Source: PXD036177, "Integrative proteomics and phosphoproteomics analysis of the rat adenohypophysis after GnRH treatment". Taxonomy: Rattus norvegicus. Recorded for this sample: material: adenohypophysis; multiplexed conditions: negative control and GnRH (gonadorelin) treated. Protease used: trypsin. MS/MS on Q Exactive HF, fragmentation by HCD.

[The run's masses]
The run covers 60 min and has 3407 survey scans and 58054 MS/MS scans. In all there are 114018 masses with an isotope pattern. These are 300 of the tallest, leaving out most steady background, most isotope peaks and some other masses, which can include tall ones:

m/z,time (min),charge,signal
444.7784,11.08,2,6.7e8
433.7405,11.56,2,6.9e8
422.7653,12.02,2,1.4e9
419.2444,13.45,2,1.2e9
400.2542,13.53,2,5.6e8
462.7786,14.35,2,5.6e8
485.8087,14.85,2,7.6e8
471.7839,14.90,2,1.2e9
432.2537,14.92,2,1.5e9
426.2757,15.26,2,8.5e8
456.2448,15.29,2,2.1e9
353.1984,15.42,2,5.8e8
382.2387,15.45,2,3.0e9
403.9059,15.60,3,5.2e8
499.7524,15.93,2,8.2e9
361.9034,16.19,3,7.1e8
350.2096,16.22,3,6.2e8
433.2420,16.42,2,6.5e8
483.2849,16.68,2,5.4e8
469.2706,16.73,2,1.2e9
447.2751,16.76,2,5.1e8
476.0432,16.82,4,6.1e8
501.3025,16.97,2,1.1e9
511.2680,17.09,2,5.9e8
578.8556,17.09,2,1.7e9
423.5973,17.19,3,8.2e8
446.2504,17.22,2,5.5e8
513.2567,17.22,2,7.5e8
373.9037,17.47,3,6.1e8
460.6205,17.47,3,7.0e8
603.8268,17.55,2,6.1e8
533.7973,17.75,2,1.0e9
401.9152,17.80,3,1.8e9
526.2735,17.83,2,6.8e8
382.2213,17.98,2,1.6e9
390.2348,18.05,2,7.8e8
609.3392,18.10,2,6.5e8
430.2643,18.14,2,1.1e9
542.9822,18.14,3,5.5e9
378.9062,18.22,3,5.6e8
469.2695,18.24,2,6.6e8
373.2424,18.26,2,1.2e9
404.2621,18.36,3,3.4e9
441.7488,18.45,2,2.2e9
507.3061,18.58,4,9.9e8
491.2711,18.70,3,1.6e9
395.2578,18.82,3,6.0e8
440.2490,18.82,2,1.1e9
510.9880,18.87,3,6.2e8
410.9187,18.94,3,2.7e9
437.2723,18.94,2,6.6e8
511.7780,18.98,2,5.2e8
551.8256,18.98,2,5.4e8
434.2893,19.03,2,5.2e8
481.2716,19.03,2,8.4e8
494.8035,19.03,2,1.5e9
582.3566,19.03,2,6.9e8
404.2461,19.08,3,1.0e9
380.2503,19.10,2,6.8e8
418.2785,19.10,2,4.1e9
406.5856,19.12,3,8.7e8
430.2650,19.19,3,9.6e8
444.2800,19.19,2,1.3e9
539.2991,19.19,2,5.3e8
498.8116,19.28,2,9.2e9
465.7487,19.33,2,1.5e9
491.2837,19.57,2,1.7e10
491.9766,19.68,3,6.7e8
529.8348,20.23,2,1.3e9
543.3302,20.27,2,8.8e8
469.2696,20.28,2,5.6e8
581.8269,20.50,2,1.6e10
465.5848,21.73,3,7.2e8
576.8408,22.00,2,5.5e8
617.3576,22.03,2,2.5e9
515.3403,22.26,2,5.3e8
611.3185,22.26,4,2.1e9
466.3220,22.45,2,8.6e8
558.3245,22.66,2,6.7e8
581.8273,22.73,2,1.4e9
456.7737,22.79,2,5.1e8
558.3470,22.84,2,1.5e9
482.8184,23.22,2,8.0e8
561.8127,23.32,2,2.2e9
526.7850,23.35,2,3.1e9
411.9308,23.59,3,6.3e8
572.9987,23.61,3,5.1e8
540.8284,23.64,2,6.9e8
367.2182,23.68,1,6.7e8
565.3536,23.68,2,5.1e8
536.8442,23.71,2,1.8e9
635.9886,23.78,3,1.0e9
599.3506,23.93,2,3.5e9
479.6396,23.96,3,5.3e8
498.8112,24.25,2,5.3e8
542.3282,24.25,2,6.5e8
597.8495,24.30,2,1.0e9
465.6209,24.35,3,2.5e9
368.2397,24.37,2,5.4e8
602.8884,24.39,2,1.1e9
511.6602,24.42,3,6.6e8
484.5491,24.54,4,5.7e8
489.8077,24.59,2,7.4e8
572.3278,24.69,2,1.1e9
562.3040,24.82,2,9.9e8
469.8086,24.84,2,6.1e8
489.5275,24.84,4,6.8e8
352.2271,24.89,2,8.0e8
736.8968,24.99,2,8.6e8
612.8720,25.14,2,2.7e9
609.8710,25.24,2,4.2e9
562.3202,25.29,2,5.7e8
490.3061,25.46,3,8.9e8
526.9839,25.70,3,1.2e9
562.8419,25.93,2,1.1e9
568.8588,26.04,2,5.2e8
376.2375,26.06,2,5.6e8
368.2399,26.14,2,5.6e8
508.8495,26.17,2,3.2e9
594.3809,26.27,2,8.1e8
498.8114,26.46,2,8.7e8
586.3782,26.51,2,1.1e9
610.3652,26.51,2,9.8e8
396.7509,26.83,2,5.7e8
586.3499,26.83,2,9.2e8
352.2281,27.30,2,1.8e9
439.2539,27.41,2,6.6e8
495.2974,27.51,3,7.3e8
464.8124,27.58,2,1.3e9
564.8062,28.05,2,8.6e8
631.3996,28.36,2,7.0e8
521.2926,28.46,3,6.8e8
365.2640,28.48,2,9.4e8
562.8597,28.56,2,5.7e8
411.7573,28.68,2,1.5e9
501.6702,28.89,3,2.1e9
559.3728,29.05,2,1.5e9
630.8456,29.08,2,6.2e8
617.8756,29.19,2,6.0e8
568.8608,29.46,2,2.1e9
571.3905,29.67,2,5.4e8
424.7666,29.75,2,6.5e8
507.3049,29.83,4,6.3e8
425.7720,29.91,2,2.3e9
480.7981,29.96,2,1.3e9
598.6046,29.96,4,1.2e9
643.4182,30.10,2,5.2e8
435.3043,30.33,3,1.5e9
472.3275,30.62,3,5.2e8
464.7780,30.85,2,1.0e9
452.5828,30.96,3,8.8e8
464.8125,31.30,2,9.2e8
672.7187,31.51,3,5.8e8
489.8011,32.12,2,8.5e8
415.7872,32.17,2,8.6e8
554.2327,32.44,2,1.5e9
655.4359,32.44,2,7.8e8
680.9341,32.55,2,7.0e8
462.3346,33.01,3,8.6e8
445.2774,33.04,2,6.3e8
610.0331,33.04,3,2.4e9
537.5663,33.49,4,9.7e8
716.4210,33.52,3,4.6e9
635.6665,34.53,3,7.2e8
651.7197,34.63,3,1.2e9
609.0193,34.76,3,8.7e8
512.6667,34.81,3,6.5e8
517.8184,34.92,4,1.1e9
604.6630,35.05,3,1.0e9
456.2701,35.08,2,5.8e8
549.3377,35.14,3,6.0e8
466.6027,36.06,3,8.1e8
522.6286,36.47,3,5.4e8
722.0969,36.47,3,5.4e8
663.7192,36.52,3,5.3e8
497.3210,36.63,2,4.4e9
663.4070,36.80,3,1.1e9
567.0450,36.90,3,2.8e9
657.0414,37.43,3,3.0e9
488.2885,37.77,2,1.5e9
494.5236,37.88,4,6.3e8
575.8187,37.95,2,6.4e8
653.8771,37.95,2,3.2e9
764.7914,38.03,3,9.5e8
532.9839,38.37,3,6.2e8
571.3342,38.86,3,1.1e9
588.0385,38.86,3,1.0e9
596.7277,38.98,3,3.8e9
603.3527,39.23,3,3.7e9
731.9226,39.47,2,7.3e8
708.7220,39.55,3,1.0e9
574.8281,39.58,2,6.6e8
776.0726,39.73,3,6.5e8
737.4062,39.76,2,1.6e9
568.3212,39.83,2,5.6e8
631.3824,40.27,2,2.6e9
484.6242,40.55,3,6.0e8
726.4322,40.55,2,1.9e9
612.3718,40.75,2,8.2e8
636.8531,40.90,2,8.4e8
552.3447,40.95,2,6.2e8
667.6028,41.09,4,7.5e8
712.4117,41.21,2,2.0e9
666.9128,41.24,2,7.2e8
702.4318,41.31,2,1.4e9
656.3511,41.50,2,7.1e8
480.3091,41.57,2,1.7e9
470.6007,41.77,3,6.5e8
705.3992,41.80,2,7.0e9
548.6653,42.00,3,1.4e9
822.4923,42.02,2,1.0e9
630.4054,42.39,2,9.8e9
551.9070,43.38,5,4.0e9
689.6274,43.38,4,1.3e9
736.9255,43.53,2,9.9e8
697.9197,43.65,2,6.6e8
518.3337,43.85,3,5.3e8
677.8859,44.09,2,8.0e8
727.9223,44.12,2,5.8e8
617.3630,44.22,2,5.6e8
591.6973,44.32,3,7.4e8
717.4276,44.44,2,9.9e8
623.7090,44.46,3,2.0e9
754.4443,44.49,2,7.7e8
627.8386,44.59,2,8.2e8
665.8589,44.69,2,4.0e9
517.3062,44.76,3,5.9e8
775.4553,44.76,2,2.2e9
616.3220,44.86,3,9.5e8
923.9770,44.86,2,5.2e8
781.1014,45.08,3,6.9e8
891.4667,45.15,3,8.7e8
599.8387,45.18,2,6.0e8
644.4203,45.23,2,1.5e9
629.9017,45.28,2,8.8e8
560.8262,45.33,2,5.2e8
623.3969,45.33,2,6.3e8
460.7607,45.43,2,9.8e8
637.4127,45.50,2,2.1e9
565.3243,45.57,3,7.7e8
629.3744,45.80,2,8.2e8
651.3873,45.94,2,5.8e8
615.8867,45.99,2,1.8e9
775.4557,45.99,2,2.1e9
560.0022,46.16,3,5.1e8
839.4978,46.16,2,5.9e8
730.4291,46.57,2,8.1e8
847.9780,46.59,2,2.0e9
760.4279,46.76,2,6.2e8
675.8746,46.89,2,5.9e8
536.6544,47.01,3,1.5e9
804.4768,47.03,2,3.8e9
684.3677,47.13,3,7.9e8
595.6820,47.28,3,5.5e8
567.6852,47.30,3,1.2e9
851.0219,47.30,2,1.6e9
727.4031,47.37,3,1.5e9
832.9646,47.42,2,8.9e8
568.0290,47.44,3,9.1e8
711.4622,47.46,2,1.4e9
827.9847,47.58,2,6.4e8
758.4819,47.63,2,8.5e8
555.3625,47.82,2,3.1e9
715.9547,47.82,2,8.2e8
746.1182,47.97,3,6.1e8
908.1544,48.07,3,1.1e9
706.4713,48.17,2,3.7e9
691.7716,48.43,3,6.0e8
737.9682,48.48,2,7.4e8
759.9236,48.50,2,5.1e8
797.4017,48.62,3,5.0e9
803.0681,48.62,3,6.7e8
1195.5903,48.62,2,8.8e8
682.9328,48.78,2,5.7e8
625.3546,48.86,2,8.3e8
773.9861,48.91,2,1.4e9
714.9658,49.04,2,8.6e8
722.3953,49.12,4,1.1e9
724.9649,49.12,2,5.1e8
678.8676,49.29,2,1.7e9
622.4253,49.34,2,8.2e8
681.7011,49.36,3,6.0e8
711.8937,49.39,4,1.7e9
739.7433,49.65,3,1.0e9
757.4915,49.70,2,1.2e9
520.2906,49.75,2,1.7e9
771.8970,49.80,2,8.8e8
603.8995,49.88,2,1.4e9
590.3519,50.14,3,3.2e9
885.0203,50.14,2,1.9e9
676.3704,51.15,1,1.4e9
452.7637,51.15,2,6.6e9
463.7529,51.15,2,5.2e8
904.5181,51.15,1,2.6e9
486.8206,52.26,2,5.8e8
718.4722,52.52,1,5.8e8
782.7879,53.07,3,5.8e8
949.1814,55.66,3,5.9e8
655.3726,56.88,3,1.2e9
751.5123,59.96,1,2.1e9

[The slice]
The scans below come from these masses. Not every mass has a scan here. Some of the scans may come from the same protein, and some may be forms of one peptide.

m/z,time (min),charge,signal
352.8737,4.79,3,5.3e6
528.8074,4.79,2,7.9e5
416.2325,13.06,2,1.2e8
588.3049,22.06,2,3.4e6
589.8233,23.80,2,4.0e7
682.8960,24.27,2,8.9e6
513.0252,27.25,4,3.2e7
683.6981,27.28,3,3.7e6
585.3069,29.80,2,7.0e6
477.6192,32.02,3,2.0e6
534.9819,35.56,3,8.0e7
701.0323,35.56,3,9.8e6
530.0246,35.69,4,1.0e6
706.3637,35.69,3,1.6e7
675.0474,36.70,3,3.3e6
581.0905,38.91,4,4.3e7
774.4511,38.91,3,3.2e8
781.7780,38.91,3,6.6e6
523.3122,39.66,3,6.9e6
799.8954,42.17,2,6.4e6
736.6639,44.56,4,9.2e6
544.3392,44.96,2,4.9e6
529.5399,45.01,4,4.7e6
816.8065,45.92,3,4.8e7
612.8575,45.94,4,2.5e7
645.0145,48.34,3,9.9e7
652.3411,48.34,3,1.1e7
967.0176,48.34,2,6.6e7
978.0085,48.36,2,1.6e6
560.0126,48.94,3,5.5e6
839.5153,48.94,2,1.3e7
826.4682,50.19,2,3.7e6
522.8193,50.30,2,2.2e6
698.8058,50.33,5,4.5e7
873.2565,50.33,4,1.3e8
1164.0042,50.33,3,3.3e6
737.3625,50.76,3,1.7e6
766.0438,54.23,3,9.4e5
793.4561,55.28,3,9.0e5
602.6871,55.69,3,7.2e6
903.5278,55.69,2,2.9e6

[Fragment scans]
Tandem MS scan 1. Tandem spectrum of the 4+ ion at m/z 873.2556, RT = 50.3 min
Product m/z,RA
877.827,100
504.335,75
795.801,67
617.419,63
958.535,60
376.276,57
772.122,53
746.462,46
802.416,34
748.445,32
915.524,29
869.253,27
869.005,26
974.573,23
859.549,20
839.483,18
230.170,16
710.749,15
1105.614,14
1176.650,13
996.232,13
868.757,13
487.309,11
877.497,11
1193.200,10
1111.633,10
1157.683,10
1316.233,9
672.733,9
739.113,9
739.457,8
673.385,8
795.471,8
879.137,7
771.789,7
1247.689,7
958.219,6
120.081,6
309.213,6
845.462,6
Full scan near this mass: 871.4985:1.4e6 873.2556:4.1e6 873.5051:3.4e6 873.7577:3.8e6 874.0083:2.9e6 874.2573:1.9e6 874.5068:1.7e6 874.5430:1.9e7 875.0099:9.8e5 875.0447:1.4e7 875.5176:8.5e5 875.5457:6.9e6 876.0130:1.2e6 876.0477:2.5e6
Marked peaks: 376.276 y1 +K[TMT6plex], 504.335 y2 +Q, 617.419 y3 +L, 309.213 y3^2, 746.462 y4 +E, 859.549 y5 +L, 974.573 y6 +D, 1105.614 y7 +M, 1176.650 y8 +A, 1247.689 y9 +A, 672.733 b11^3, 710.749 b12^3 +N, 748.445 b13^3 +L, 1157.683 b14^2 +A, 772.122 b14^3, 1193.200 b15^2 +A, 795.801 b15^3, 839.483 b16^3 +M, 1316.233 b17^2 +D, 877.827 b17^3, 915.524 b18^3 +L, 958.535 b19^3 +E, 996.232 b20^3 +L, 487.309 y2-NH3, 868.757 prec-H2O^4, 869.005 prec-NH3^4, 230.170 whole tag, 869.253 prec-NH3^4 13C
Potential peptides:
- [TMT6plex]-VLTEEEK[TMT6plex]K[TMT6plex]ELENLAAMDLELQK[TMT6plex]	confident

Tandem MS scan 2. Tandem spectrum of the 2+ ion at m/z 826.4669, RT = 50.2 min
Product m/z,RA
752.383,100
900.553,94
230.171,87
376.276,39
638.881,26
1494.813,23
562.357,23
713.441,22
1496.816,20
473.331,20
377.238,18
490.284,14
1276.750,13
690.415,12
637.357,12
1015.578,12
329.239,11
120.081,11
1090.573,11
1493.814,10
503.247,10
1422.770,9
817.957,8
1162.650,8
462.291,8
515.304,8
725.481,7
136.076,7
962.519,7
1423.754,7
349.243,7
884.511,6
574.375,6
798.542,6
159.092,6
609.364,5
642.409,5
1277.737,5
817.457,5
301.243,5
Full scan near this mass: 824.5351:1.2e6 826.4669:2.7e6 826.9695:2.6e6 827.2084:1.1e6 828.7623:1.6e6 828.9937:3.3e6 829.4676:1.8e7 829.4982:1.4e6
Marked peaks: 376.276 y1 +K[TMT6plex], 562.357 y2 +W, 690.415 y3 +Q, 900.553 y5 +PL, 1015.578 y6 +D, 1162.650 y7 +F, 490.284 b2 +[TMT6plex]-PY, 637.357 b3 +F, 752.383 b4 +D, 962.519 b6 +PL, 1090.573 b7 +Q, 462.291 a2, 609.364 a3, 817.457 prec-H2O^2, 817.957 prec-NH3^2, 120.081 F immonium, 136.076 Y immonium, 159.092 W immonium, 230.171 whole tag
Potential peptides:
- [TMT6plex]-PYFDPLQWK[TMT6plex]	confident

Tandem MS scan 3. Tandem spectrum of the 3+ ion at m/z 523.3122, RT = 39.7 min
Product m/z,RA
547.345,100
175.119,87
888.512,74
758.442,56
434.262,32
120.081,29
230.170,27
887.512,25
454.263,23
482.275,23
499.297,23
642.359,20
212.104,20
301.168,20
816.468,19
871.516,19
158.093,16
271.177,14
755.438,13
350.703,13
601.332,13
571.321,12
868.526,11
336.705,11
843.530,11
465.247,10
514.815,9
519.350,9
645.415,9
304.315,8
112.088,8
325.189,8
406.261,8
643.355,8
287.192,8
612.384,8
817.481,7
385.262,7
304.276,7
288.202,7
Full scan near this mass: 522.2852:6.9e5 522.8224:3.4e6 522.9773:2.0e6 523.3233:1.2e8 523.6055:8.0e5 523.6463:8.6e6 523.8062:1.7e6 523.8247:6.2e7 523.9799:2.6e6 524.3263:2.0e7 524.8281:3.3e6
Marked peaks: 175.119 y1 +R, 288.202 y2 +L, 385.262 y3 +P, 571.321 y5 +GE, 642.359 y6 +A, 755.438 y7 +I, 868.526 y8 +L, 454.263 b2 +[TMT6plex]-SH, 601.332 b3 +F, 301.168 b3^2, 350.703 b4^2 +V, 158.093 y1-NH3, 271.177 y2-NH3, 112.088 R-NH3 immonium, 120.081 F immonium, 230.170 whole tag
Potential peptides:
- [TMT6plex]-SHFVLIAGEPLR	confident
Probably mixed in: [TMT6plex]-GFIPNIR/2 at m/z 523.32, with 434.262 b2, 499.297 y4, 547.345 b3, 612.384 y5, 758.442 b5

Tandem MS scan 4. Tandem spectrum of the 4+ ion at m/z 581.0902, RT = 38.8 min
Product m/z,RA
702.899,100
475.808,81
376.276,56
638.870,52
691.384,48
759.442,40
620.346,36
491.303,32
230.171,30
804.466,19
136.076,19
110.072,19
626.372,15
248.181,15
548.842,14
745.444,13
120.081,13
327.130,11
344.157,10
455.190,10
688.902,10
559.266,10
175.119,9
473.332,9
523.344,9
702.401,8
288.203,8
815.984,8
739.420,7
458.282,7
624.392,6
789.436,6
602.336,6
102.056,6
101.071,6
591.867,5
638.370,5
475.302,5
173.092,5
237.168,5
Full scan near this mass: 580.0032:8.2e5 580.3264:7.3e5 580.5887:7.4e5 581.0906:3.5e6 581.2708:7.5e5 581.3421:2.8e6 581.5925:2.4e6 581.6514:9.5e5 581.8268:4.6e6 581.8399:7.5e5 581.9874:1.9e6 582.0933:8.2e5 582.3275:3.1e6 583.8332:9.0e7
Marked peaks: 376.276 y1 +K[TMT6plex], 491.303 y2 +D, 620.346 y3 +E, 691.384 y4 +A, 804.466 y5 +L, 475.808 b4^2, 638.870 b7^2 +PND, 702.899 b8^2 +Q, 759.442 b9^2 +I, 815.984 b10^2 +L, 602.336 y3-H2O, 327.130 int PND, 455.190 int PNDQ, 101.071 Q immonium, 102.056 E immonium, 136.076 Y immonium, 230.171 whole tag
Potential peptides:
- [TMT6plex]-YSLK[TMT6plex]PNDQILAEDK[TMT6plex]	confident
Probably mixed in: [TMT6plex]-DIPAYSQDTFK[TMT6plex]/3 at m/z 581.65, with 458.282 b2, 523.344 y2, 624.392 y3, 626.372 b4, 739.420 y4, 789.436 b5

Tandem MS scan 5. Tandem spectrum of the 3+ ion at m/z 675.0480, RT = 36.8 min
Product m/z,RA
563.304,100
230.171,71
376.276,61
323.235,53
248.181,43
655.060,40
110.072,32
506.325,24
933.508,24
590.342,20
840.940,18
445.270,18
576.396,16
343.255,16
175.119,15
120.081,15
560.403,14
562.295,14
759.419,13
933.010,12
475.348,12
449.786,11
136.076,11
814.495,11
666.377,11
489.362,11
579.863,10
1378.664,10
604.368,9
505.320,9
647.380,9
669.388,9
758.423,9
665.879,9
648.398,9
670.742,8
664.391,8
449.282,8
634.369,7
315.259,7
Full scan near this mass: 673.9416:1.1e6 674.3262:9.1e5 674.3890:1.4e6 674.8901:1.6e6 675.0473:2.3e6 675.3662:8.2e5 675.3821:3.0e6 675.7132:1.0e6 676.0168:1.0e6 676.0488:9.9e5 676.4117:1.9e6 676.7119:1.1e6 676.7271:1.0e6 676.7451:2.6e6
Marked peaks: 376.276 y1 +K[TMT6plex], 323.235 y3^2 +IR, 445.270 y5^2 +ED, 759.419 y12^2, 840.940 y13^2 +Y, 343.255 b1 +[TMT6plex]-L, 506.325 b2 +Y, 664.391 b4 +AS, 1378.664 b11, 315.259 a1, 136.076 Y immonium, 230.171 whole tag
Potential peptides:
- [TMT6plex]-LYASLGANDEDIRK[TMT6plex]	fairly confident

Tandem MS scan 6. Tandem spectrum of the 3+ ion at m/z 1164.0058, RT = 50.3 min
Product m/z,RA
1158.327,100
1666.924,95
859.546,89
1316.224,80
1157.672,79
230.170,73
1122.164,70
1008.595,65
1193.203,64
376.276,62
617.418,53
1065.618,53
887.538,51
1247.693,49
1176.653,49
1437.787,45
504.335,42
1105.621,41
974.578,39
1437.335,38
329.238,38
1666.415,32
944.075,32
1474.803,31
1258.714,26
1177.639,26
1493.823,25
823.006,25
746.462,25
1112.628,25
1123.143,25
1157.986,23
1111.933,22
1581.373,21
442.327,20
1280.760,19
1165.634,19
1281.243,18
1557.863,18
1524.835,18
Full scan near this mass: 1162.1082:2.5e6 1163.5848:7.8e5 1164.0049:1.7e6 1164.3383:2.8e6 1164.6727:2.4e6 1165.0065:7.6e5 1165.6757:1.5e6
Same neutral mass as scan 1, at another charge and at about the same time. Recurring here: scan 1's y2, y3, y4, y5, y6, y7, y8 and y9.
Marked peaks: 376.276 y1 +K[TMT6plex], 504.335 y2 +Q, 617.418 y3 +L, 746.462 y4 +E, 859.546 y5 +L, 974.578 y6 +D, 1105.621 y7 +M, 1176.653 y8 +A, 1247.693 y9 +A, 1474.803 y11 +NL, 1280.760 y16^2, 1524.835 y20^2, 1581.373 y21^2 +L, 329.238 b1 +[TMT6plex]-V, 442.327 b2 +L, 823.006 b8^2, 887.538 b9^2 +E, 944.075 b10^2 +L, 1008.595 b11^2 +E, 1065.618 b12^2 +N, 1122.164 b13^2 +L, 1157.672 b14^2 +A, 1193.203 b15^2 +A, 1258.714 b16^2 +M, 1316.224 b17^2 +D, 1493.823 b20^2 +LEL, 1557.863 b21^2 +Q, 1157.986 prec-H2O^3, 1158.327 prec-NH3^3, 230.170 whole tag
Potential peptides:
- [TMT6plex]-VLTEEEK[TMT6plex]K[TMT6plex]ELENLAAMDLELQK[TMT6plex]	confident

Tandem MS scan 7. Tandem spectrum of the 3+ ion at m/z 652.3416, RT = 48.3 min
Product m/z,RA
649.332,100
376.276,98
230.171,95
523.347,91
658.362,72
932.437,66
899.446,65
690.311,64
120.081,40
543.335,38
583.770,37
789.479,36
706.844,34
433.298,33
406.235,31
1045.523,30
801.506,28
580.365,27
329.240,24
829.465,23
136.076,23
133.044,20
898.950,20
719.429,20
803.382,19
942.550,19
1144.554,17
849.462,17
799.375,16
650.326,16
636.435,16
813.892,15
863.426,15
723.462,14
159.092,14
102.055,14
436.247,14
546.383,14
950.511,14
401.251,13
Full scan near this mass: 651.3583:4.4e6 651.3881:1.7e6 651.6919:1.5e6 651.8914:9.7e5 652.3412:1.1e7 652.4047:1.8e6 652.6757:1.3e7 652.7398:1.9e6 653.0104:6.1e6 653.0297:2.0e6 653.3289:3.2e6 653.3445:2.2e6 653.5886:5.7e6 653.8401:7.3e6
Marked peaks: 376.276 y1 +K[TMT6plex], 546.383 y3 +GL, 789.479 y5 +GW, 649.332 y9^2, 706.844 y10^2 +D, 813.892 y12^2 +VD, 329.240 b1 +[TMT6plex]-V, 543.335 b3 +VD, 658.362 b4 +D, 159.092 W immonium, 230.171 whole tag
Potential peptides:
- [TMT6plex]-VVDDWANDGWGLK[TMT6plex] with a sodium ion in place of a proton (+21.982 Da) (unlocalised)	fairly confident

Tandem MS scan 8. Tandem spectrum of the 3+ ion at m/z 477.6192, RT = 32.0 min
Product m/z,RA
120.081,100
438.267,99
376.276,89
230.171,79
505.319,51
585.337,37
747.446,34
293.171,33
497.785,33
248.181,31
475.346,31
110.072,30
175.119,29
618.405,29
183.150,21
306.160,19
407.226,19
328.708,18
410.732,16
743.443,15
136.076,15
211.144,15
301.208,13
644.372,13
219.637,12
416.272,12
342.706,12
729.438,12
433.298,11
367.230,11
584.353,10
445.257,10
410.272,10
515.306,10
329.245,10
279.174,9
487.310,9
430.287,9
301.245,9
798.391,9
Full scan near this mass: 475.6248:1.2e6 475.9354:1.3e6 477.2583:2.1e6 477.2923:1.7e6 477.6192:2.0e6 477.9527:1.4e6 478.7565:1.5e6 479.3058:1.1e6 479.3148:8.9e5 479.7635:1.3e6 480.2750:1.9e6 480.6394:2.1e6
Marked peaks: 376.276 y1 +K[TMT6plex], 505.319 y2 +E, 618.405 y3 +L, 747.446 y4 +E, 301.208 b1 +[TMT6plex]-A, 438.267 b2 +H, 219.637 b2^2, 585.337 b3 +F, 293.171 b3^2, 342.706 b4^2 +V, 407.226 b5^2 +E, 487.310 y2-H2O, 729.438 y4-H2O, 410.272 a2, 110.072 H immonium, 120.081 F immonium, 230.171 whole tag
Potential peptides:
- [TMT6plex]-AHFVELEK[TMT6plex]	confident

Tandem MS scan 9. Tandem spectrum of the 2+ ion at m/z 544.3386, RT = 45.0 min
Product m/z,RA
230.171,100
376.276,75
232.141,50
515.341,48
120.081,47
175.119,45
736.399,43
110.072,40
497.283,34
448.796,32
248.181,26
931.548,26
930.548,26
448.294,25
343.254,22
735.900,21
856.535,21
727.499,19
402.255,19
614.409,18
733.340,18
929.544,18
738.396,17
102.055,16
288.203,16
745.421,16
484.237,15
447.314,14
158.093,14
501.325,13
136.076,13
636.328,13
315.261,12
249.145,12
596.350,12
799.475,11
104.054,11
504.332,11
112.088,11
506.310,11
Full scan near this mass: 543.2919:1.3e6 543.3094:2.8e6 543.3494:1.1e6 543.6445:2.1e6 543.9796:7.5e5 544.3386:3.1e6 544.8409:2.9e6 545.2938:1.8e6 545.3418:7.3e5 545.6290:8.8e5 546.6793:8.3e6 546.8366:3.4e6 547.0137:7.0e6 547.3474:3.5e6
Marked peaks: 175.119 y1 +R, 232.141 y2 +G, 745.421 y7, 343.254 b1 +[TMT6plex]-L, 501.325 b3 +AS, 614.409 b4 +L, 727.499 b5 +L, 856.535 b6 +E, 158.093 y1-NH3, 315.261 a1, 102.055 E immonium, 112.088 R-NH3 immonium, 230.171 whole tag
Potential peptides:
- [TMT6plex]-LASLLEGR	confident

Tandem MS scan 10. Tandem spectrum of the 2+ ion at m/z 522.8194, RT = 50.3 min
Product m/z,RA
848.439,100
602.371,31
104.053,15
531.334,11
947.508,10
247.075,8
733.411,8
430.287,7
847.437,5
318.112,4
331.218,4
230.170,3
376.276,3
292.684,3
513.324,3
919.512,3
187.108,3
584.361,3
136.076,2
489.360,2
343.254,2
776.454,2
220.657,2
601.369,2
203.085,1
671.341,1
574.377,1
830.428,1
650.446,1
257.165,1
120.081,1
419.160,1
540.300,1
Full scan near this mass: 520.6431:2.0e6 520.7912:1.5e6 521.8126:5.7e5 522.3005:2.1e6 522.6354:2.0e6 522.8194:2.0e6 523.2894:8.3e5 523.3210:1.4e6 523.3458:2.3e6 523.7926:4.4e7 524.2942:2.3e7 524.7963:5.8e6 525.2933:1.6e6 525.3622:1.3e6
Marked peaks: no assignments
Potential peptides: unknown

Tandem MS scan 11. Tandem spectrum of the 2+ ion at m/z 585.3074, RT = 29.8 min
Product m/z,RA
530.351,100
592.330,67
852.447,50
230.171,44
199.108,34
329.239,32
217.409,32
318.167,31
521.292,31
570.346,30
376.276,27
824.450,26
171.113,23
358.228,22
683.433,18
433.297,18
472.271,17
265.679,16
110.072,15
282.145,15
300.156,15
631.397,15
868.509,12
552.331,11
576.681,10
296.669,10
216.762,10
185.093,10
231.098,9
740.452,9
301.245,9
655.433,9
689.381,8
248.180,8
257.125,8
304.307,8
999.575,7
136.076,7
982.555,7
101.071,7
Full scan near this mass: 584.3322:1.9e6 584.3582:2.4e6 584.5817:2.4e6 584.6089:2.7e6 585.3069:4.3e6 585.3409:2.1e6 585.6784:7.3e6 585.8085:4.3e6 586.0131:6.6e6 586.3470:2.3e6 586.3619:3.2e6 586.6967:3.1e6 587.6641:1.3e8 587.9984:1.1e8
Marked peaks: 318.167 y3 +PTT, 358.228 b1 +[TMT6plex]-Q, 521.292 b2 +Y, 592.330 b3 +A, 689.381 b4 +P, 852.447 b5 +Y, 300.156 y3-H2O, 824.450 a5, 101.071 Q immonium, 136.076 Y immonium, 230.171 whole tag
Potential peptides:
- [TMT6plex]-QYAPYPTT	confident

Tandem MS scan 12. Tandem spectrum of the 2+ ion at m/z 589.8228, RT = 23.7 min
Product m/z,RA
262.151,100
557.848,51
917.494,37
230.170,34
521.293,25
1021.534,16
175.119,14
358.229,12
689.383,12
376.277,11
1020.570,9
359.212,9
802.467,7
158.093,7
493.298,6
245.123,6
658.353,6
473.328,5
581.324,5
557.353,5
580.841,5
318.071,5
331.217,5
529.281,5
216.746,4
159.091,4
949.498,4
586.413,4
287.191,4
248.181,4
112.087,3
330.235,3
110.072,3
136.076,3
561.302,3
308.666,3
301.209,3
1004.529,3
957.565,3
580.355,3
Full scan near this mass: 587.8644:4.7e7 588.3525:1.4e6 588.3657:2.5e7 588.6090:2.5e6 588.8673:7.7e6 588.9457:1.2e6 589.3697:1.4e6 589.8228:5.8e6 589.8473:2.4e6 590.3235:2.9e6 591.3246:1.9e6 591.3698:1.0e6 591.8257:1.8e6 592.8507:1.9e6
Marked peaks: 175.119 y1 +R, 262.151 y2 +S, 561.302 y5 +ALD, 658.353 y6 +P, 287.191 b1 +[TMT6plex]-G, 358.229 b2 +A, 521.293 b3 +Y, 689.383 b5 +PA, 802.467 b6 +L, 917.494 b7 +D, 1004.529 b8 +S, 158.093 y1-NH3, 245.123 y2-NH3, 330.235 a2, 493.298 a3, 112.087 R-NH3 immonium, 136.076 Y immonium, 230.170 whole tag
Potential peptides:
- [TMT6plex]-GAYPALDSR	confident

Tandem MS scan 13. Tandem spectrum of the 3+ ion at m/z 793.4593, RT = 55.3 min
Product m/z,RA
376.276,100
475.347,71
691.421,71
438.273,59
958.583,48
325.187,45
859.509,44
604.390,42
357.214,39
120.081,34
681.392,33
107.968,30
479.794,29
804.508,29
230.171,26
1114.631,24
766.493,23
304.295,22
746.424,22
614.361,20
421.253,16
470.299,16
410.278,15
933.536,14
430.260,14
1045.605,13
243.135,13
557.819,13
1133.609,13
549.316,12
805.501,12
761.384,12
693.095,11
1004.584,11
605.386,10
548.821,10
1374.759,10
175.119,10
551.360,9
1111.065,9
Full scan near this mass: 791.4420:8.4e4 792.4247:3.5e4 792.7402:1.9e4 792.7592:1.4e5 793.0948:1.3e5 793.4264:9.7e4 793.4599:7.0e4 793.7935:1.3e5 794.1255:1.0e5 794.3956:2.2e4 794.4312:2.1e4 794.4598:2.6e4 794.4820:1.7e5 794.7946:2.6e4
Marked peaks: 376.276 y1 +K[TMT6plex], 475.347 y2 +V, 604.390 y3 +E, 691.421 y4 +S, 804.508 y5 +L, 933.536 y6 +E, 1004.584 y7 +A, 1133.609 y8 +E, 746.424 b5, 859.509 b6 +L, 958.583 b7 +V, 1045.605 b8 +S, 1374.759 b11 +SLE, 1114.631 b9-H2O, 243.135 int LE, 230.171 whole tag
Potential peptides:
- [TMT6plex]-VQTSTLVSSLEAELSEVK[TMT6plex]	fairly confident

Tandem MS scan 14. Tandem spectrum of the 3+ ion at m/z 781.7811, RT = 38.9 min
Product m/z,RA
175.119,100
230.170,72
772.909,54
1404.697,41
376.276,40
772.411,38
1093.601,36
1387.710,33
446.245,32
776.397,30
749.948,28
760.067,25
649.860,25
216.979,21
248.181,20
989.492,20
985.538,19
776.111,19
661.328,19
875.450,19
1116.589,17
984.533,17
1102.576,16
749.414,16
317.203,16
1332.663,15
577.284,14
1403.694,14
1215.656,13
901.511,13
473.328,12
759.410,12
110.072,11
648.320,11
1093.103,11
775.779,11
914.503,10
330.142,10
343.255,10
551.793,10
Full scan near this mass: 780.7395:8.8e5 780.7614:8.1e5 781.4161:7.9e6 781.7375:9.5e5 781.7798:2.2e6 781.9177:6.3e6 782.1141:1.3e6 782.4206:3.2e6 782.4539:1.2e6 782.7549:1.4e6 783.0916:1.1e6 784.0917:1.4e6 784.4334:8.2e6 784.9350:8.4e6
Marked peaks: no assignments
Potential peptides: unidentified

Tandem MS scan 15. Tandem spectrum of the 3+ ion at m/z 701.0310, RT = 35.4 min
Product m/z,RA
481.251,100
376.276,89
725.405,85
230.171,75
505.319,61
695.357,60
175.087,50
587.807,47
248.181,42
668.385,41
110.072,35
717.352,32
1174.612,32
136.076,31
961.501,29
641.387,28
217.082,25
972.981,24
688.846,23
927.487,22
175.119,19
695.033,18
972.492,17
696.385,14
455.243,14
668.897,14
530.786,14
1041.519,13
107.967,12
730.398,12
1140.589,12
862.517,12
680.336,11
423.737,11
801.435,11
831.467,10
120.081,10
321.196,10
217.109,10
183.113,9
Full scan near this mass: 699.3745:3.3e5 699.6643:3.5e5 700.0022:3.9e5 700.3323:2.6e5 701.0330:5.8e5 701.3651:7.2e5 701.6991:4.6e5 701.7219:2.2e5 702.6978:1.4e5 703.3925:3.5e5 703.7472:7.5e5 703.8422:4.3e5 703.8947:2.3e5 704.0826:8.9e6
Marked peaks: 376.276 y1 +K[TMT6plex], 505.319 y2 +E, 668.385 y3 +Y, 725.405 y4 +G, 927.487 y5 +W[Oxidation], 1041.519 y6 +N, 1140.589 y7 +V, 423.737 b5^2, 961.501 b6 +D, 481.251 b6^2, 530.786 b7^2 +V, 1174.612 b8 +N, 587.807 b8^2, 688.846 b9^2 +W[Oxidation], 717.352 b10^2 +G, 455.243 y5-H2O^2, 680.336 b9-NH3^2, 695.033 prec-H2O^3, 695.357 prec-NH3^3, 217.082 int SE, 120.081 F immonium, 136.076 Y immonium, 230.171 whole tag
Potential peptides:
- [TMT6plex]-RPFSEDVNW[Oxidation]GYEK[TMT6plex]	fairly confident

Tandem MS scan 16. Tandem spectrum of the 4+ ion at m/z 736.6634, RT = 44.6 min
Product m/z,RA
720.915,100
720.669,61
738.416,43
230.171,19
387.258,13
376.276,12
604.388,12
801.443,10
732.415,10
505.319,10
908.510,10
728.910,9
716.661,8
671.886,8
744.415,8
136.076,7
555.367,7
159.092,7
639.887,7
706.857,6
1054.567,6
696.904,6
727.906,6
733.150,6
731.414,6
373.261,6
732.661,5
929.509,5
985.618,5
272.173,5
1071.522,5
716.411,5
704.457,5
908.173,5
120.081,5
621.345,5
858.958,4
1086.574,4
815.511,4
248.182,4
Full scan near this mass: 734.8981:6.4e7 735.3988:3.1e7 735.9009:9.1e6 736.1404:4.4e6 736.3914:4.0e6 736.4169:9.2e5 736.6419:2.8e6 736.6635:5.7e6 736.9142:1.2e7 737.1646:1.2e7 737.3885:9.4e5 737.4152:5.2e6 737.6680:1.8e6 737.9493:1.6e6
Marked peaks: 272.173 y2 +PR, 815.511 y4 +WK[TMT6plex], 985.618 y6 +GI, 801.443 y11^2, 858.958 y12^2 +D, 387.258 b2^2 +[TMT6plex]-WK[TMT6plex], 671.886 b7^2, 728.910 b8^2 +N, 720.669 prec-CH4SO^4, 732.415 prec-NH3^4, 136.076 Y immonium, 159.092 W immonium, 230.171 whole tag, 720.915 prec-CH4SO^4 13C, 732.661 prec-NH3^4 13C
Potential peptides:
- [TMT6plex]-WK[TMT6plex]PPM[Oxidation]IDNPNYQGIWK[TMT6plex]PR	fairly confident

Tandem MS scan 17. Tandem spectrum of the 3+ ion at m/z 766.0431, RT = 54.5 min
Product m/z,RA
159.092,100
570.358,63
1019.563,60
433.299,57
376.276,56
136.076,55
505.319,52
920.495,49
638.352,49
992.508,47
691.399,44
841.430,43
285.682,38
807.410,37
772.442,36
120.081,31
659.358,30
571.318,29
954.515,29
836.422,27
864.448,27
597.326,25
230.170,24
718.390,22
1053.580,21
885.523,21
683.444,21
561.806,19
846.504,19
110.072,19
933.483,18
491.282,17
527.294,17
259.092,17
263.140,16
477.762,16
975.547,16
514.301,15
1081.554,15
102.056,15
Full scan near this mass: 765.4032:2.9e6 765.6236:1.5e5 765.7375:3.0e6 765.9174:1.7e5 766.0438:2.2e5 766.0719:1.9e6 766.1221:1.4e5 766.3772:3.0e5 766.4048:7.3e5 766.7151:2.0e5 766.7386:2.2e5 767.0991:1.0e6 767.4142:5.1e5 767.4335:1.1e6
Marked peaks: 376.276 y1 +K[TMT6plex], 505.319 y2 +E, 691.399 y3 +W, 992.508 y5 +DW, 491.282 b2 +[TMT6plex]-NF, 638.352 b3 +F, 864.448 b5 +PE, 102.056 E immonium, 120.081 F immonium, 136.076 Y immonium, 159.092 W immonium, 230.170 whole tag
Potential peptides:
- [TMT6plex]-NFFPEYNYDWWEK[TMT6plex]	confident

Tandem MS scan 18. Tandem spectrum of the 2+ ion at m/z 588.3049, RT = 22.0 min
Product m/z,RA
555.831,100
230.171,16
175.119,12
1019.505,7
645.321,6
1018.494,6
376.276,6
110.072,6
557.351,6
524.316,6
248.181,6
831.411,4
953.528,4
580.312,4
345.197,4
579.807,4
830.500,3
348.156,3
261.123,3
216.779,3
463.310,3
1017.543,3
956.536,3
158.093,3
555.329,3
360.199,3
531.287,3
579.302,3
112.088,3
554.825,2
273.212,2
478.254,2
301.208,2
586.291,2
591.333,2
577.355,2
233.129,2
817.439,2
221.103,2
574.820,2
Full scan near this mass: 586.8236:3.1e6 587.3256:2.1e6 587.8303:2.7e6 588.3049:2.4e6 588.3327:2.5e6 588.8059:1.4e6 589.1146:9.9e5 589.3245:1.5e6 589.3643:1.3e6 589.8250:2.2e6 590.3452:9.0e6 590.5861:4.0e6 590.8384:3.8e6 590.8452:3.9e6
Marked peaks: 175.119 y1 +R, 831.411 y7, 345.197 b1 +[TMT6plex]-D, 645.321 b3 +WN, 158.093 y1-NH3, 579.302 prec-H2O^2, 112.088 R-NH3 immonium, 230.171 whole tag, 579.807 prec-H2O^2 13C, 580.312 prec-H2O^2 13C2
Potential peptides:
- [TMT6plex]-DWNPSTAR	fairly confident

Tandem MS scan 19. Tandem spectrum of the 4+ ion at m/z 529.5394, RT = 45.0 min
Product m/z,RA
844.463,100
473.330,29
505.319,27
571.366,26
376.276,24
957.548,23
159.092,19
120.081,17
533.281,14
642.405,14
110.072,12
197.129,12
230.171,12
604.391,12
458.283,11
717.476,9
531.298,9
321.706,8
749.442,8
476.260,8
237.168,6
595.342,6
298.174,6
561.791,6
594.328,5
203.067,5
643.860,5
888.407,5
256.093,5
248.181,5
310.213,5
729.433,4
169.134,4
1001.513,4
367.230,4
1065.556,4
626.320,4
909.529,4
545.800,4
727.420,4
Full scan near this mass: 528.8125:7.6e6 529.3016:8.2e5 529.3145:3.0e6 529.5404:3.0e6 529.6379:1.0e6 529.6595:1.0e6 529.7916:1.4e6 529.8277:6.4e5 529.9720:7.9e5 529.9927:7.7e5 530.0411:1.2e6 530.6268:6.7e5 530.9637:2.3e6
Marked peaks: 376.276 y1 +K[TMT6plex], 505.319 y2 +E, 604.391 y3 +V, 717.476 y4 +L, 367.230 b1 +[TMT6plex]-H, 595.342 b3 +LD, 298.174 b3^2, 476.260 b6^2 +LEN, 1065.556 b7 +N, 533.281 b7^2, 626.320 b8^2 +W, 110.072 H immonium, 159.092 W immonium, 230.171 whole tag
Potential peptides:
- [TMT6plex]-HLDLENNWM[Oxidation]LVEK[TMT6plex]	confident

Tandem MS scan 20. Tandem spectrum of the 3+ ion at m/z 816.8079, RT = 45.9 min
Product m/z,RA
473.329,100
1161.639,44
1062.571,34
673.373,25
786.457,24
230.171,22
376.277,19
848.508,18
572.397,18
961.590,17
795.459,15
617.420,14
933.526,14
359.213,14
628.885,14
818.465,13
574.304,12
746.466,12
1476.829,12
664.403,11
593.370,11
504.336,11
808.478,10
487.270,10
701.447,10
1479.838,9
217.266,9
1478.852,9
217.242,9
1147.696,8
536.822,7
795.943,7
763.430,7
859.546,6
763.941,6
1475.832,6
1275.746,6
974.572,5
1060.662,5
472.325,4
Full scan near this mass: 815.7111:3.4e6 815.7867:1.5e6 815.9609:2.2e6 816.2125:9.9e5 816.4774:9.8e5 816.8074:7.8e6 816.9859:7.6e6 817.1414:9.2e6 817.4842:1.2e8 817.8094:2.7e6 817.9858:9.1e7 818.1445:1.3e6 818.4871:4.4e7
Against scan 1, this peptide measures about 1041.59 Da lighter. The peaks in common include scan 1's y1, y2, y3, y4, y5 and y6.
Marked peaks: 376.277 y1 +K[TMT6plex], 504.336 y2 +Q, 617.420 y3 +L, 746.466 y4 +E, 859.546 y5 +L, 974.572 y6 +D, 536.822 b5^2, 593.370 b6^2 +L, 628.885 b7^2 +A, 664.403 b8^2 +A, 230.171 whole tag
Potential peptides:
- [TMT6plex]-K[TMT6plex]ELENLAAM[Oxidation]DLELQK[TMT6plex]	confident

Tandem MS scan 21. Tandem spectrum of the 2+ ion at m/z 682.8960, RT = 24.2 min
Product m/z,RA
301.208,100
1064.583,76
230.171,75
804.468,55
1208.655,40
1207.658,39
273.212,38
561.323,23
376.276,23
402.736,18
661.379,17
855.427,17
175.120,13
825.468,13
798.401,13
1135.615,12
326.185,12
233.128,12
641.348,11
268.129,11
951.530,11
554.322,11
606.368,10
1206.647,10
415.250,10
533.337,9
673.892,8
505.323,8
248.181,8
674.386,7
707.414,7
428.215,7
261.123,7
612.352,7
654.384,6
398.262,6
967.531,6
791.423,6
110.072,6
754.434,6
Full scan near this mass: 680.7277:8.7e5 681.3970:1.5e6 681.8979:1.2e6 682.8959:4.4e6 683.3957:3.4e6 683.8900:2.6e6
Marked peaks: 376.276 y1 +K[TMT6plex], 505.323 y2 +E, 606.368 y3 +T, 707.414 y4 +T, 804.468 y5 +P, 402.736 y5^2, 967.531 y6 +Y, 1064.583 y7 +P, 301.208 b1 +[TMT6plex]-A, 398.262 b2 +P, 561.323 b3 +Y, 273.212 a1, 673.892 prec-H2O^2, 674.386 prec-NH3^2, 233.128 int PY-CO, 261.123 int PY, 230.171 whole tag
Potential peptides:
- [TMT6plex]-APYPTTEK[TMT6plex]	confident

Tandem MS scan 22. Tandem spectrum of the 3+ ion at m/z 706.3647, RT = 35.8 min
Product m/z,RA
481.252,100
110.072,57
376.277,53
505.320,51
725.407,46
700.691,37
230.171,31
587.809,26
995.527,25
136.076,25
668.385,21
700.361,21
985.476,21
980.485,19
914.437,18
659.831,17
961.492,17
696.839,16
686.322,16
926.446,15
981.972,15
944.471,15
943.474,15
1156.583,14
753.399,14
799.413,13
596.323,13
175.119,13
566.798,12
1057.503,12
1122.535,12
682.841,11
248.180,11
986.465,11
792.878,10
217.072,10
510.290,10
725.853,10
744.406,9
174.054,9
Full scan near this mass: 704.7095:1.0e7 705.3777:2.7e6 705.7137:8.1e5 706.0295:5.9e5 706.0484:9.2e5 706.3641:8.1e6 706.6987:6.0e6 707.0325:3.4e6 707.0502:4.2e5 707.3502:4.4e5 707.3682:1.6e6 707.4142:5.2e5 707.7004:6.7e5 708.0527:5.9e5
Relative to scan 15, this peptide measures about 16.00 Da heavier. Recurring here: scan 15's b6, b6^2, b8^2, y1, y2, y3 and y4. Shifted by that mass, divided by the ion's charge: that scan's b9^2 to 696.839, y5 to 943.474, y6 to 1057.503, y7 to 1156.583.
Marked peaks: 376.277 y1 +K[TMT6plex], 505.320 y2 +E, 668.385 y3 +Y, 725.407 y4 +G, 943.474 y5 +W[Dioxidation], 1057.503 y6 +N, 1156.583 y7 +V, 961.492 b6, 481.252 b6^2, 587.809 b8^2 +VN, 696.839 b9^2 +W[Dioxidation], 926.446 y5-NH3, 944.471 b6-NH3, 700.361 prec-H2O^3, 700.691 prec-NH3^3, 136.076 Y immonium, 230.171 whole tag
Potential peptides:
- [TMT6plex]-RPFSEDVNW[Dioxidation]GYEK[TMT6plex]	fairly confident

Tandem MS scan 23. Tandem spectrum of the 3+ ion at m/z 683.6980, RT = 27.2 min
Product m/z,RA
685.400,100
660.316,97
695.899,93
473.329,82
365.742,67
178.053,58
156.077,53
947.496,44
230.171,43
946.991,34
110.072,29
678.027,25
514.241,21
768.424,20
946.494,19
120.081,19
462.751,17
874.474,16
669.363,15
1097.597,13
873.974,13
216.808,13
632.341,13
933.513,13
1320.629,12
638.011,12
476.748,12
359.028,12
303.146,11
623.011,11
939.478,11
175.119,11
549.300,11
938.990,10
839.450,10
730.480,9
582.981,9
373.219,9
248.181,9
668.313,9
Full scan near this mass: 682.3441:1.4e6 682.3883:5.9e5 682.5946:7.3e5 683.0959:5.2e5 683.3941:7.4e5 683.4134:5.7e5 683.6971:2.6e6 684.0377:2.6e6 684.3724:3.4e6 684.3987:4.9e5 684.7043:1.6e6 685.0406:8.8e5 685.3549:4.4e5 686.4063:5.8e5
Marked peaks: 156.077 y1 +H, 303.146 y2 +F, 514.241 y4 +PN, 1097.597 y7 +PEK[TMT6plex], 549.300 y7^2, 476.748 b6^2, 768.424 b9^2 +PEK[TMT6plex], 873.974 b11^2 +PN, 938.990 b12-NH3^2, 678.027 prec-NH3^3, 110.072 H immonium, 120.081 F immonium, 230.171 whole tag, 874.474 b11^2 13C
Potential peptides:
- [TMT6plex]-RTGC[Carbamidomethyl]TFPEK[TMT6plex]PNFH	fairly confident

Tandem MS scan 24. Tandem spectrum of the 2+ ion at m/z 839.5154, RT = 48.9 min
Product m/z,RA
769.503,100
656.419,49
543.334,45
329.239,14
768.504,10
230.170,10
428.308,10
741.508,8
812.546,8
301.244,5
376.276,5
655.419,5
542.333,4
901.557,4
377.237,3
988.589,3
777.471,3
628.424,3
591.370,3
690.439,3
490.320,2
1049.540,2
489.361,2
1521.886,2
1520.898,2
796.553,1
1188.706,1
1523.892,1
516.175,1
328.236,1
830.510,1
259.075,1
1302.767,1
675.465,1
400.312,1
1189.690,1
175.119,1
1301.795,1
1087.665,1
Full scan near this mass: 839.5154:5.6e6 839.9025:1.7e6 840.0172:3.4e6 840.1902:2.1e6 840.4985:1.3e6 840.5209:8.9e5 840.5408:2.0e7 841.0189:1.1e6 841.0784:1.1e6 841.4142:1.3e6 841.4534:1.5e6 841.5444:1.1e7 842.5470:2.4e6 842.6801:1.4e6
Marked peaks: 376.276 y1 +K[TMT6plex], 489.361 y2 +L, 675.465 y4 +SV, 901.557 y6 +PE, 988.589 y7 +S, 1087.665 y8 +V, 1188.706 y9 +T, 1301.795 y10 +L, 377.237 b1 +[TMT6plex]-F, 490.320 b2 +L, 591.370 b3 +T, 690.439 b4 +V, 777.471 b5 +S, 830.510 prec-H2O^2, 230.170 whole tag
Potential peptides:
- [TMT6plex]-FLTVSPESVLK[TMT6plex]	fairly confident

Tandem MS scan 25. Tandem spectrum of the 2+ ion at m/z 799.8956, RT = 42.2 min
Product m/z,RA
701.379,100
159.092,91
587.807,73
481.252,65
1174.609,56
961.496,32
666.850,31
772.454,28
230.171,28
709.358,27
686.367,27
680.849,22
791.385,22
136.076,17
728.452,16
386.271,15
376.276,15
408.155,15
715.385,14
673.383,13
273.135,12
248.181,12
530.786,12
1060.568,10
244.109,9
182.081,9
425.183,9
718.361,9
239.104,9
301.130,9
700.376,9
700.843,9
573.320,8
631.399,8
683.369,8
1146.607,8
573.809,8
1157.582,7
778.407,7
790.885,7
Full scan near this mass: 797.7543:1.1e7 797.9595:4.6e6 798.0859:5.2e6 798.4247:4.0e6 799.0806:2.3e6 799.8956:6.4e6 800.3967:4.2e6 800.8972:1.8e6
Compared with scan 15, this peptide measures about 502.29 Da lighter. The peaks in common include that scan's b6, b6^2, b7^2, b8 and b8^2. Moved by the same mass: scan 15's y5 to 425.183 (y3 here).
Marked peaks: 182.081 y1 +Y, 239.104 y2 +G, 425.183 y3 +W, 386.271 b1 +[TMT6plex]-R, 961.496 b6, 481.252 b6^2, 1060.568 b7 +V, 530.786 b7^2, 1174.609 b8 +N, 587.807 b8^2, 680.849 b9^2 +W, 709.358 b10^2 +G, 1157.582 b8-NH3, 700.843 b10-NH3^2, 1146.607 a8, 790.885 prec-H2O^2, 791.385 prec-NH3^2, 244.109 int WG, 273.135 int NW-CO, 301.130 int NW, 136.076 Y immonium, 159.092 W immonium, 230.171 whole tag
Potential peptides:
- [TMT6plex]-RPFSEDVNWGY	confident

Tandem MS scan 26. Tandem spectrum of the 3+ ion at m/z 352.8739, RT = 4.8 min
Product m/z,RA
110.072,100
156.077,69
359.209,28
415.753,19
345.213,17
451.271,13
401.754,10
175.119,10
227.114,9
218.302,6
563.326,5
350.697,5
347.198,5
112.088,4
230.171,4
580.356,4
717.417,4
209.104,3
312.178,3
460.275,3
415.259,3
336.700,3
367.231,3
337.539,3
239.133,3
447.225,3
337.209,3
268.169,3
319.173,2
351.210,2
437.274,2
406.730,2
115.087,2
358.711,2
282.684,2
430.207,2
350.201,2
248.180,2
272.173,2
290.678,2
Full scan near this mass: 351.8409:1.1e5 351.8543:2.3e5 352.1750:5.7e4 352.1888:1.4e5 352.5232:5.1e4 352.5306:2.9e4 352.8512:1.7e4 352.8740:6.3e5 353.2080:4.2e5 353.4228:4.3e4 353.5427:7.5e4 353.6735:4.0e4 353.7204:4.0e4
Marked peaks: 156.077 y1 +H, 227.114 y2 +A, 239.133 y4^2 +HL, 580.356 b3 +[TMT6plex]-RGH, 290.678 b3^2, 717.417 b4 +H, 359.209 b4^2, 415.753 b5^2 +L, 451.271 b6^2 +A, 209.104 y2-H2O, 563.326 b3-NH3, 350.201 b4-H2O^2, 350.697 b4-NH3^2, 347.198 prec-NH3^3, 110.072 H immonium, 112.088 R-NH3 immonium, 230.171 whole tag
Potential peptides:
- [TMT6plex]-RGHHLAH	fairly confident

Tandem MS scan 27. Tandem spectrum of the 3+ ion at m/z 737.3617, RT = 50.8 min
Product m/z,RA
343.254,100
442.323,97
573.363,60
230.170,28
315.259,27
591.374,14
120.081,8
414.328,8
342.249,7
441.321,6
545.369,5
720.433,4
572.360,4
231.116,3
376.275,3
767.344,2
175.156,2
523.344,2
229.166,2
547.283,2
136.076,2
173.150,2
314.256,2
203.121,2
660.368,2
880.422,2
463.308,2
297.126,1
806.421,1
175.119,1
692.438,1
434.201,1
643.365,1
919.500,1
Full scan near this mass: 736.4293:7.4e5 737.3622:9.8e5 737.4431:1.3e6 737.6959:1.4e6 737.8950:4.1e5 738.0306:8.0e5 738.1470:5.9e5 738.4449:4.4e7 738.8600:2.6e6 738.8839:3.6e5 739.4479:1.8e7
Marked peaks: 175.119 y1 +R, 434.201 y4 +SGD, 547.283 y5 +I, 660.368 y6 +I, 767.344 b5, 880.422 b6 +I, 120.081 F immonium, 230.170 whole tag
Potential peptides:
- [TMT6plex]-SM[Oxidation]TSDIFFDNFIISGDR	fairly confident

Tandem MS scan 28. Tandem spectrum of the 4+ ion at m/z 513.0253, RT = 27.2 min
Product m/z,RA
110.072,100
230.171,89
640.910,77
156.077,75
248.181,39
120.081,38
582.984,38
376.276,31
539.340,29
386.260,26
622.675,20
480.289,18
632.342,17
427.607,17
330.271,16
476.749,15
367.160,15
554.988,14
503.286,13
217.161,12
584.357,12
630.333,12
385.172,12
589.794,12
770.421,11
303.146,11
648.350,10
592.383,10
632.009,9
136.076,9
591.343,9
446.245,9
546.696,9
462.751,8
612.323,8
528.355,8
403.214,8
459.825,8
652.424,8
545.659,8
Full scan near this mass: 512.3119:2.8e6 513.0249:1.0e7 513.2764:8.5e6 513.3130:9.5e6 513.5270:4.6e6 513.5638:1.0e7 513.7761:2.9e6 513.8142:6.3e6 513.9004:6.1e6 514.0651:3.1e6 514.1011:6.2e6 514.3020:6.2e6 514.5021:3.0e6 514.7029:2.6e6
Same neutral mass as scan 23, at another charge and at about the same time. Shared peaks include that scan's b6^2, y1 and y2.
Marked peaks: 156.077 y1 +H, 303.146 y2 +F, 403.214 b5^2, 476.749 b6^2 +F, 589.794 b8^2 +PE, 582.984 b11^3 +K[TMT6plex]PN, 632.009 b12^3 +F, 110.072 H immonium, 120.081 F immonium, 230.171 whole tag, 632.342 b12^3 13C
Potential peptides:
- [TMT6plex]-RTGC[Carbamidomethyl]TFPEK[TMT6plex]PNFH	fairly confident

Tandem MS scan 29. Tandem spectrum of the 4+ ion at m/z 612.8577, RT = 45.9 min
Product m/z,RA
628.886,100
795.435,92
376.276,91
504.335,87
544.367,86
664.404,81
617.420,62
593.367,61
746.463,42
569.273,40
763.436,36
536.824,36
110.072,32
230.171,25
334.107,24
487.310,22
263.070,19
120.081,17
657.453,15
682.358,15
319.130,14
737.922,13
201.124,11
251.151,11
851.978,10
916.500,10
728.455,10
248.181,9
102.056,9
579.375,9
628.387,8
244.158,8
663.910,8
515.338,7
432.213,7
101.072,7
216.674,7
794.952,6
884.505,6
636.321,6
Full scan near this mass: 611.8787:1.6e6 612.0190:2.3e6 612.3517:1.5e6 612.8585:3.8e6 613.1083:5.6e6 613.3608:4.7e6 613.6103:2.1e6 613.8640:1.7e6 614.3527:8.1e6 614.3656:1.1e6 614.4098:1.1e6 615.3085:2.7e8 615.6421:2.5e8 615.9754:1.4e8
The same neutral mass as scan 20, at another charge and at about the same time. Recurring here: scan 20's b5^2, b6^2, b7^2, b8^2, y1, y2, y3 and y4.
Marked peaks: 376.276 y1 +K[TMT6plex], 504.335 y2 +Q, 617.420 y3 +L, 746.463 y4 +E, 536.824 b5^2, 593.367 b6^2 +L, 628.886 b7^2 +A, 664.404 b8^2 +A, 737.922 b9^2 +M[Oxidation], 795.435 b10^2 +D, 851.978 b11^2 +L, 916.500 b12^2 +E, 487.310 y2-NH3, 244.158 y2-NH3^2, 728.455 y4-H2O, 263.070 int M[Oxidation]D, 334.107 int AM[Oxidation]D, 101.072 Q immonium, 102.056 E immonium, 230.171 whole tag
Potential peptides:
- [TMT6plex]-K[TMT6plex]ELENLAAM[Oxidation]DLELQK[TMT6plex]	confident

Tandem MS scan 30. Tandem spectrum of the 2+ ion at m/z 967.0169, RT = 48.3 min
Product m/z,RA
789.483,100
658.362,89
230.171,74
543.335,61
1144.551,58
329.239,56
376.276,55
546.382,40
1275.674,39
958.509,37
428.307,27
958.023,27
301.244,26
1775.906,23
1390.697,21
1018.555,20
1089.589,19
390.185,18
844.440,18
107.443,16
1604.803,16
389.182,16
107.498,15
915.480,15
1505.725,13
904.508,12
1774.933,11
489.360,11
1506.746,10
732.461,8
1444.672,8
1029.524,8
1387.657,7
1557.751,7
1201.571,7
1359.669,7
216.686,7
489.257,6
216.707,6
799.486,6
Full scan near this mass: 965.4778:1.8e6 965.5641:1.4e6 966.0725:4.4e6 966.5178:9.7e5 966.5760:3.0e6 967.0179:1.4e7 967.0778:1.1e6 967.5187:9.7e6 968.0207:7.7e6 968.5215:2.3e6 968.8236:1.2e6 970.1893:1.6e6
Relative to scan 7, the neutral mass is about 21.98 Da lighter. Recurring here: scan 7's b1, b3, b4, y1, y3 and y5.
Marked peaks: 376.276 y1 +K[TMT6plex], 489.360 y2 +L, 546.382 y3 +G, 732.461 y4 +W, 789.483 y5 +G, 904.508 y6 +D, 1018.555 y7 +N, 1089.589 y8 +A, 1275.674 y9 +W, 1390.697 y10 +D, 1505.725 y11 +D, 1604.803 y12 +V, 329.239 b1 +[TMT6plex]-V, 428.307 b2 +V, 543.335 b3 +D, 658.362 b4 +D, 844.440 b5 +W, 915.480 b6 +A, 1029.524 b7 +N, 1144.551 b8 +D, 1201.571 b9 +G, 1387.657 b10 +W, 1444.672 b11 +G, 1557.751 b12 +L, 301.244 a1, 958.509 prec-NH3^2, 230.171 whole tag
Potential peptides:
- [TMT6plex]-VVDDWANDGWGLK[TMT6plex]	confident

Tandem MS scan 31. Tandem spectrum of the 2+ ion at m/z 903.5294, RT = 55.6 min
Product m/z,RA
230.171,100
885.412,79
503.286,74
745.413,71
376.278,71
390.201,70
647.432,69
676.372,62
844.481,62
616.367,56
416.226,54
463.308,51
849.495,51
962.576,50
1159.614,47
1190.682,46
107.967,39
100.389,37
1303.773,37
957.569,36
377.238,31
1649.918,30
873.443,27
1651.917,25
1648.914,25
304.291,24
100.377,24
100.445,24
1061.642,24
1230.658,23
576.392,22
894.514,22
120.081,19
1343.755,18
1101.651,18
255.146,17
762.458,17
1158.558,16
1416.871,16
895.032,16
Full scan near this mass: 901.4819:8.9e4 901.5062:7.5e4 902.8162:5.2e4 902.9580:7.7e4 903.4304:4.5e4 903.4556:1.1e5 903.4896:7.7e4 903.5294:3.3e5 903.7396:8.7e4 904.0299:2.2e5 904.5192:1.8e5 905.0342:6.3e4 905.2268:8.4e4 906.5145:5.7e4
Marked peaks: 376.278 y1 +K[TMT6plex], 463.308 y2 +S, 576.392 y3 +L, 647.432 y4 +A, 762.458 y5 +N[Deamidated], 849.495 y6 +S, 962.576 y7 +L, 1061.642 y8 +V, 1190.682 y9 +E, 1303.773 y10 +I, 1416.871 y11 +I, 390.201 b1 +[TMT6plex]-C[Carbamidomethyl], 503.286 b2 +I, 616.367 b3 +I, 745.413 b4 +E, 844.481 b5 +V, 957.569 b6 +L, 1159.614 b8 +SN[Deamidated], 1230.658 b9 +A, 1343.755 b10 +L, 894.514 prec-H2O^2, 230.171 whole tag
Potential peptides:
- [TMT6plex]-C[Carbamidomethyl]IIEVLSN[Deamidated]ALSK[TMT6plex]	confident

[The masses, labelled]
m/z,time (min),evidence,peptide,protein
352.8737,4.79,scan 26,[TMT6plex]-RGHHLAH,Chgb
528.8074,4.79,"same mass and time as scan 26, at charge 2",[TMT6plex]-RGHHLAH,Chgb
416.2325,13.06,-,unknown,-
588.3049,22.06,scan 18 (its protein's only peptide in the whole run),[TMT6plex]-DWNPSTAR,Wdr47 (rests on one peptide)
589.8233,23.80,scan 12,[TMT6plex]-GAYPALDSR,Chgb
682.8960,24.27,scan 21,[TMT6plex]-APYPTTEK[TMT6plex],Chgb
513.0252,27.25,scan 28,[TMT6plex]-RTGC[Carbamidomethyl]TFPEK[TMT6plex]PNFH,a variant or close relative of Adk
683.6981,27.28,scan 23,[TMT6plex]-RTGC[Carbamidomethyl]TFPEK[TMT6plex]PNFH,a variant or close relative of Adk
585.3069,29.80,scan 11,[TMT6plex]-QYAPYPTT,Chgb
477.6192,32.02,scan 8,[TMT6plex]-AHFVELEK[TMT6plex],Chgb
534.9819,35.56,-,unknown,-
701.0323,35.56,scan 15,[TMT6plex]-RPFSEDVNW[Oxidation]GYEK[TMT6plex],Chgb
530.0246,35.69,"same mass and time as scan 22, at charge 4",[TMT6plex]-RPFSEDVNW[Dioxidation]GYEK[TMT6plex],Chgb
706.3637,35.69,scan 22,[TMT6plex]-RPFSEDVNW[Dioxidation]GYEK[TMT6plex],Chgb
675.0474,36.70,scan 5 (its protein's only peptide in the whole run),[TMT6plex]-LYASLGANDEDIRK[TMT6plex],Armc8 (rests on one peptide)
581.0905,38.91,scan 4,[TMT6plex]-YSLK[TMT6plex]PNDQILAEDK[TMT6plex],Adk
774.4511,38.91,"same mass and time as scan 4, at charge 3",[TMT6plex]-YSLK[TMT6plex]PNDQILAEDK[TMT6plex],Adk
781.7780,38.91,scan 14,unknown,-
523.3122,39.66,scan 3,[TMT6plex]-SHFVLIAGEPLR,Pir
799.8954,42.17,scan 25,[TMT6plex]-RPFSEDVNWGY,Chgb
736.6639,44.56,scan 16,[TMT6plex]-WK[TMT6plex]PPM[Oxidation]IDNPNYQGIWK[TMT6plex]PR,Canx
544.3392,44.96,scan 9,[TMT6plex]-LASLLEGR,Shank3
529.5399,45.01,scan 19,[TMT6plex]-HLDLENNWM[Oxidation]LVEK[TMT6plex],Adk
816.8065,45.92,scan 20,[TMT6plex]-K[TMT6plex]ELENLAAM[Oxidation]DLELQK[TMT6plex],Chgb
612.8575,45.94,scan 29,[TMT6plex]-K[TMT6plex]ELENLAAM[Oxidation]DLELQK[TMT6plex],Chgb
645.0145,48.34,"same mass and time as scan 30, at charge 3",[TMT6plex]-VVDDWANDGWGLK[TMT6plex],Canx
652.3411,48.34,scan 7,[TMT6plex]-VVDDWANDGWGLK[TMT6plex] + a sodium ion in place of a proton (+21.982 Da) (site open),Canx
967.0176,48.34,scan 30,[TMT6plex]-VVDDWANDGWGLK[TMT6plex],Canx
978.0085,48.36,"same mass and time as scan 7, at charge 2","[TMT6plex]-VVDDWANDGWGLK[TMT6plex] plus a sodium ion in place of a proton (+21.982 Da), site not determined",Canx
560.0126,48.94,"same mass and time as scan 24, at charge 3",[TMT6plex]-FLTVSPESVLK[TMT6plex],Adk
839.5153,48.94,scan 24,[TMT6plex]-FLTVSPESVLK[TMT6plex],Adk
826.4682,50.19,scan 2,[TMT6plex]-PYFDPLQWK[TMT6plex],Chgb
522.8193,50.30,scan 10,unknown,-
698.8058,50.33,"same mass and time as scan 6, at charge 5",[TMT6plex]-VLTEEEK[TMT6plex]K[TMT6plex]ELENLAAMDLELQK[TMT6plex],Chgb
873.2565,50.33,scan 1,[TMT6plex]-VLTEEEK[TMT6plex]K[TMT6plex]ELENLAAMDLELQK[TMT6plex],Chgb
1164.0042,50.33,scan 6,[TMT6plex]-VLTEEEK[TMT6plex]K[TMT6plex]ELENLAAMDLELQK[TMT6plex],Chgb
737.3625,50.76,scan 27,[TMT6plex]-SM[Oxidation]TSDIFFDNFIISGDR,Canx
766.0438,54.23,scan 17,[TMT6plex]-NFFPEYNYDWWEK[TMT6plex],Chgb
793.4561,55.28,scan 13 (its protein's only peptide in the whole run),[TMT6plex]-VQTSTLVSSLEAELSEVK[TMT6plex],Nin (rests on one peptide)
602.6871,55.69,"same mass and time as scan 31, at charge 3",[TMT6plex]-C[Carbamidomethyl]IIEVLSN[Deamidated]ALSK[TMT6plex],Chgb
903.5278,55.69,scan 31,[TMT6plex]-C[Carbamidomethyl]IIEVLSN[Deamidated]ALSK[TMT6plex],Chgb

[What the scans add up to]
- Scans 1, 2, 6, 8, 11, 12, 15, 17, 20, 21, 22, 25, 26, 29 and 31: 12 peptides of Secretogranin-1 (Chgb, O35314). These scans cover residues 36-47, 218-225, 323-329, 422-430, 500-509, 519-527, 558-583 and 645-666 of its 675 residues.
- Scans 4, 19, 23, 24 and 28: 4 peptides of Adenosine kinase (Adk, Q64640) or of its close relatives.
- Scans 7, 16, 27 and 30: 3 peptides of Calnexin (Canx, P35565). These scans cover residues 384-401, 429-445 and 447-459 of its 591 residues.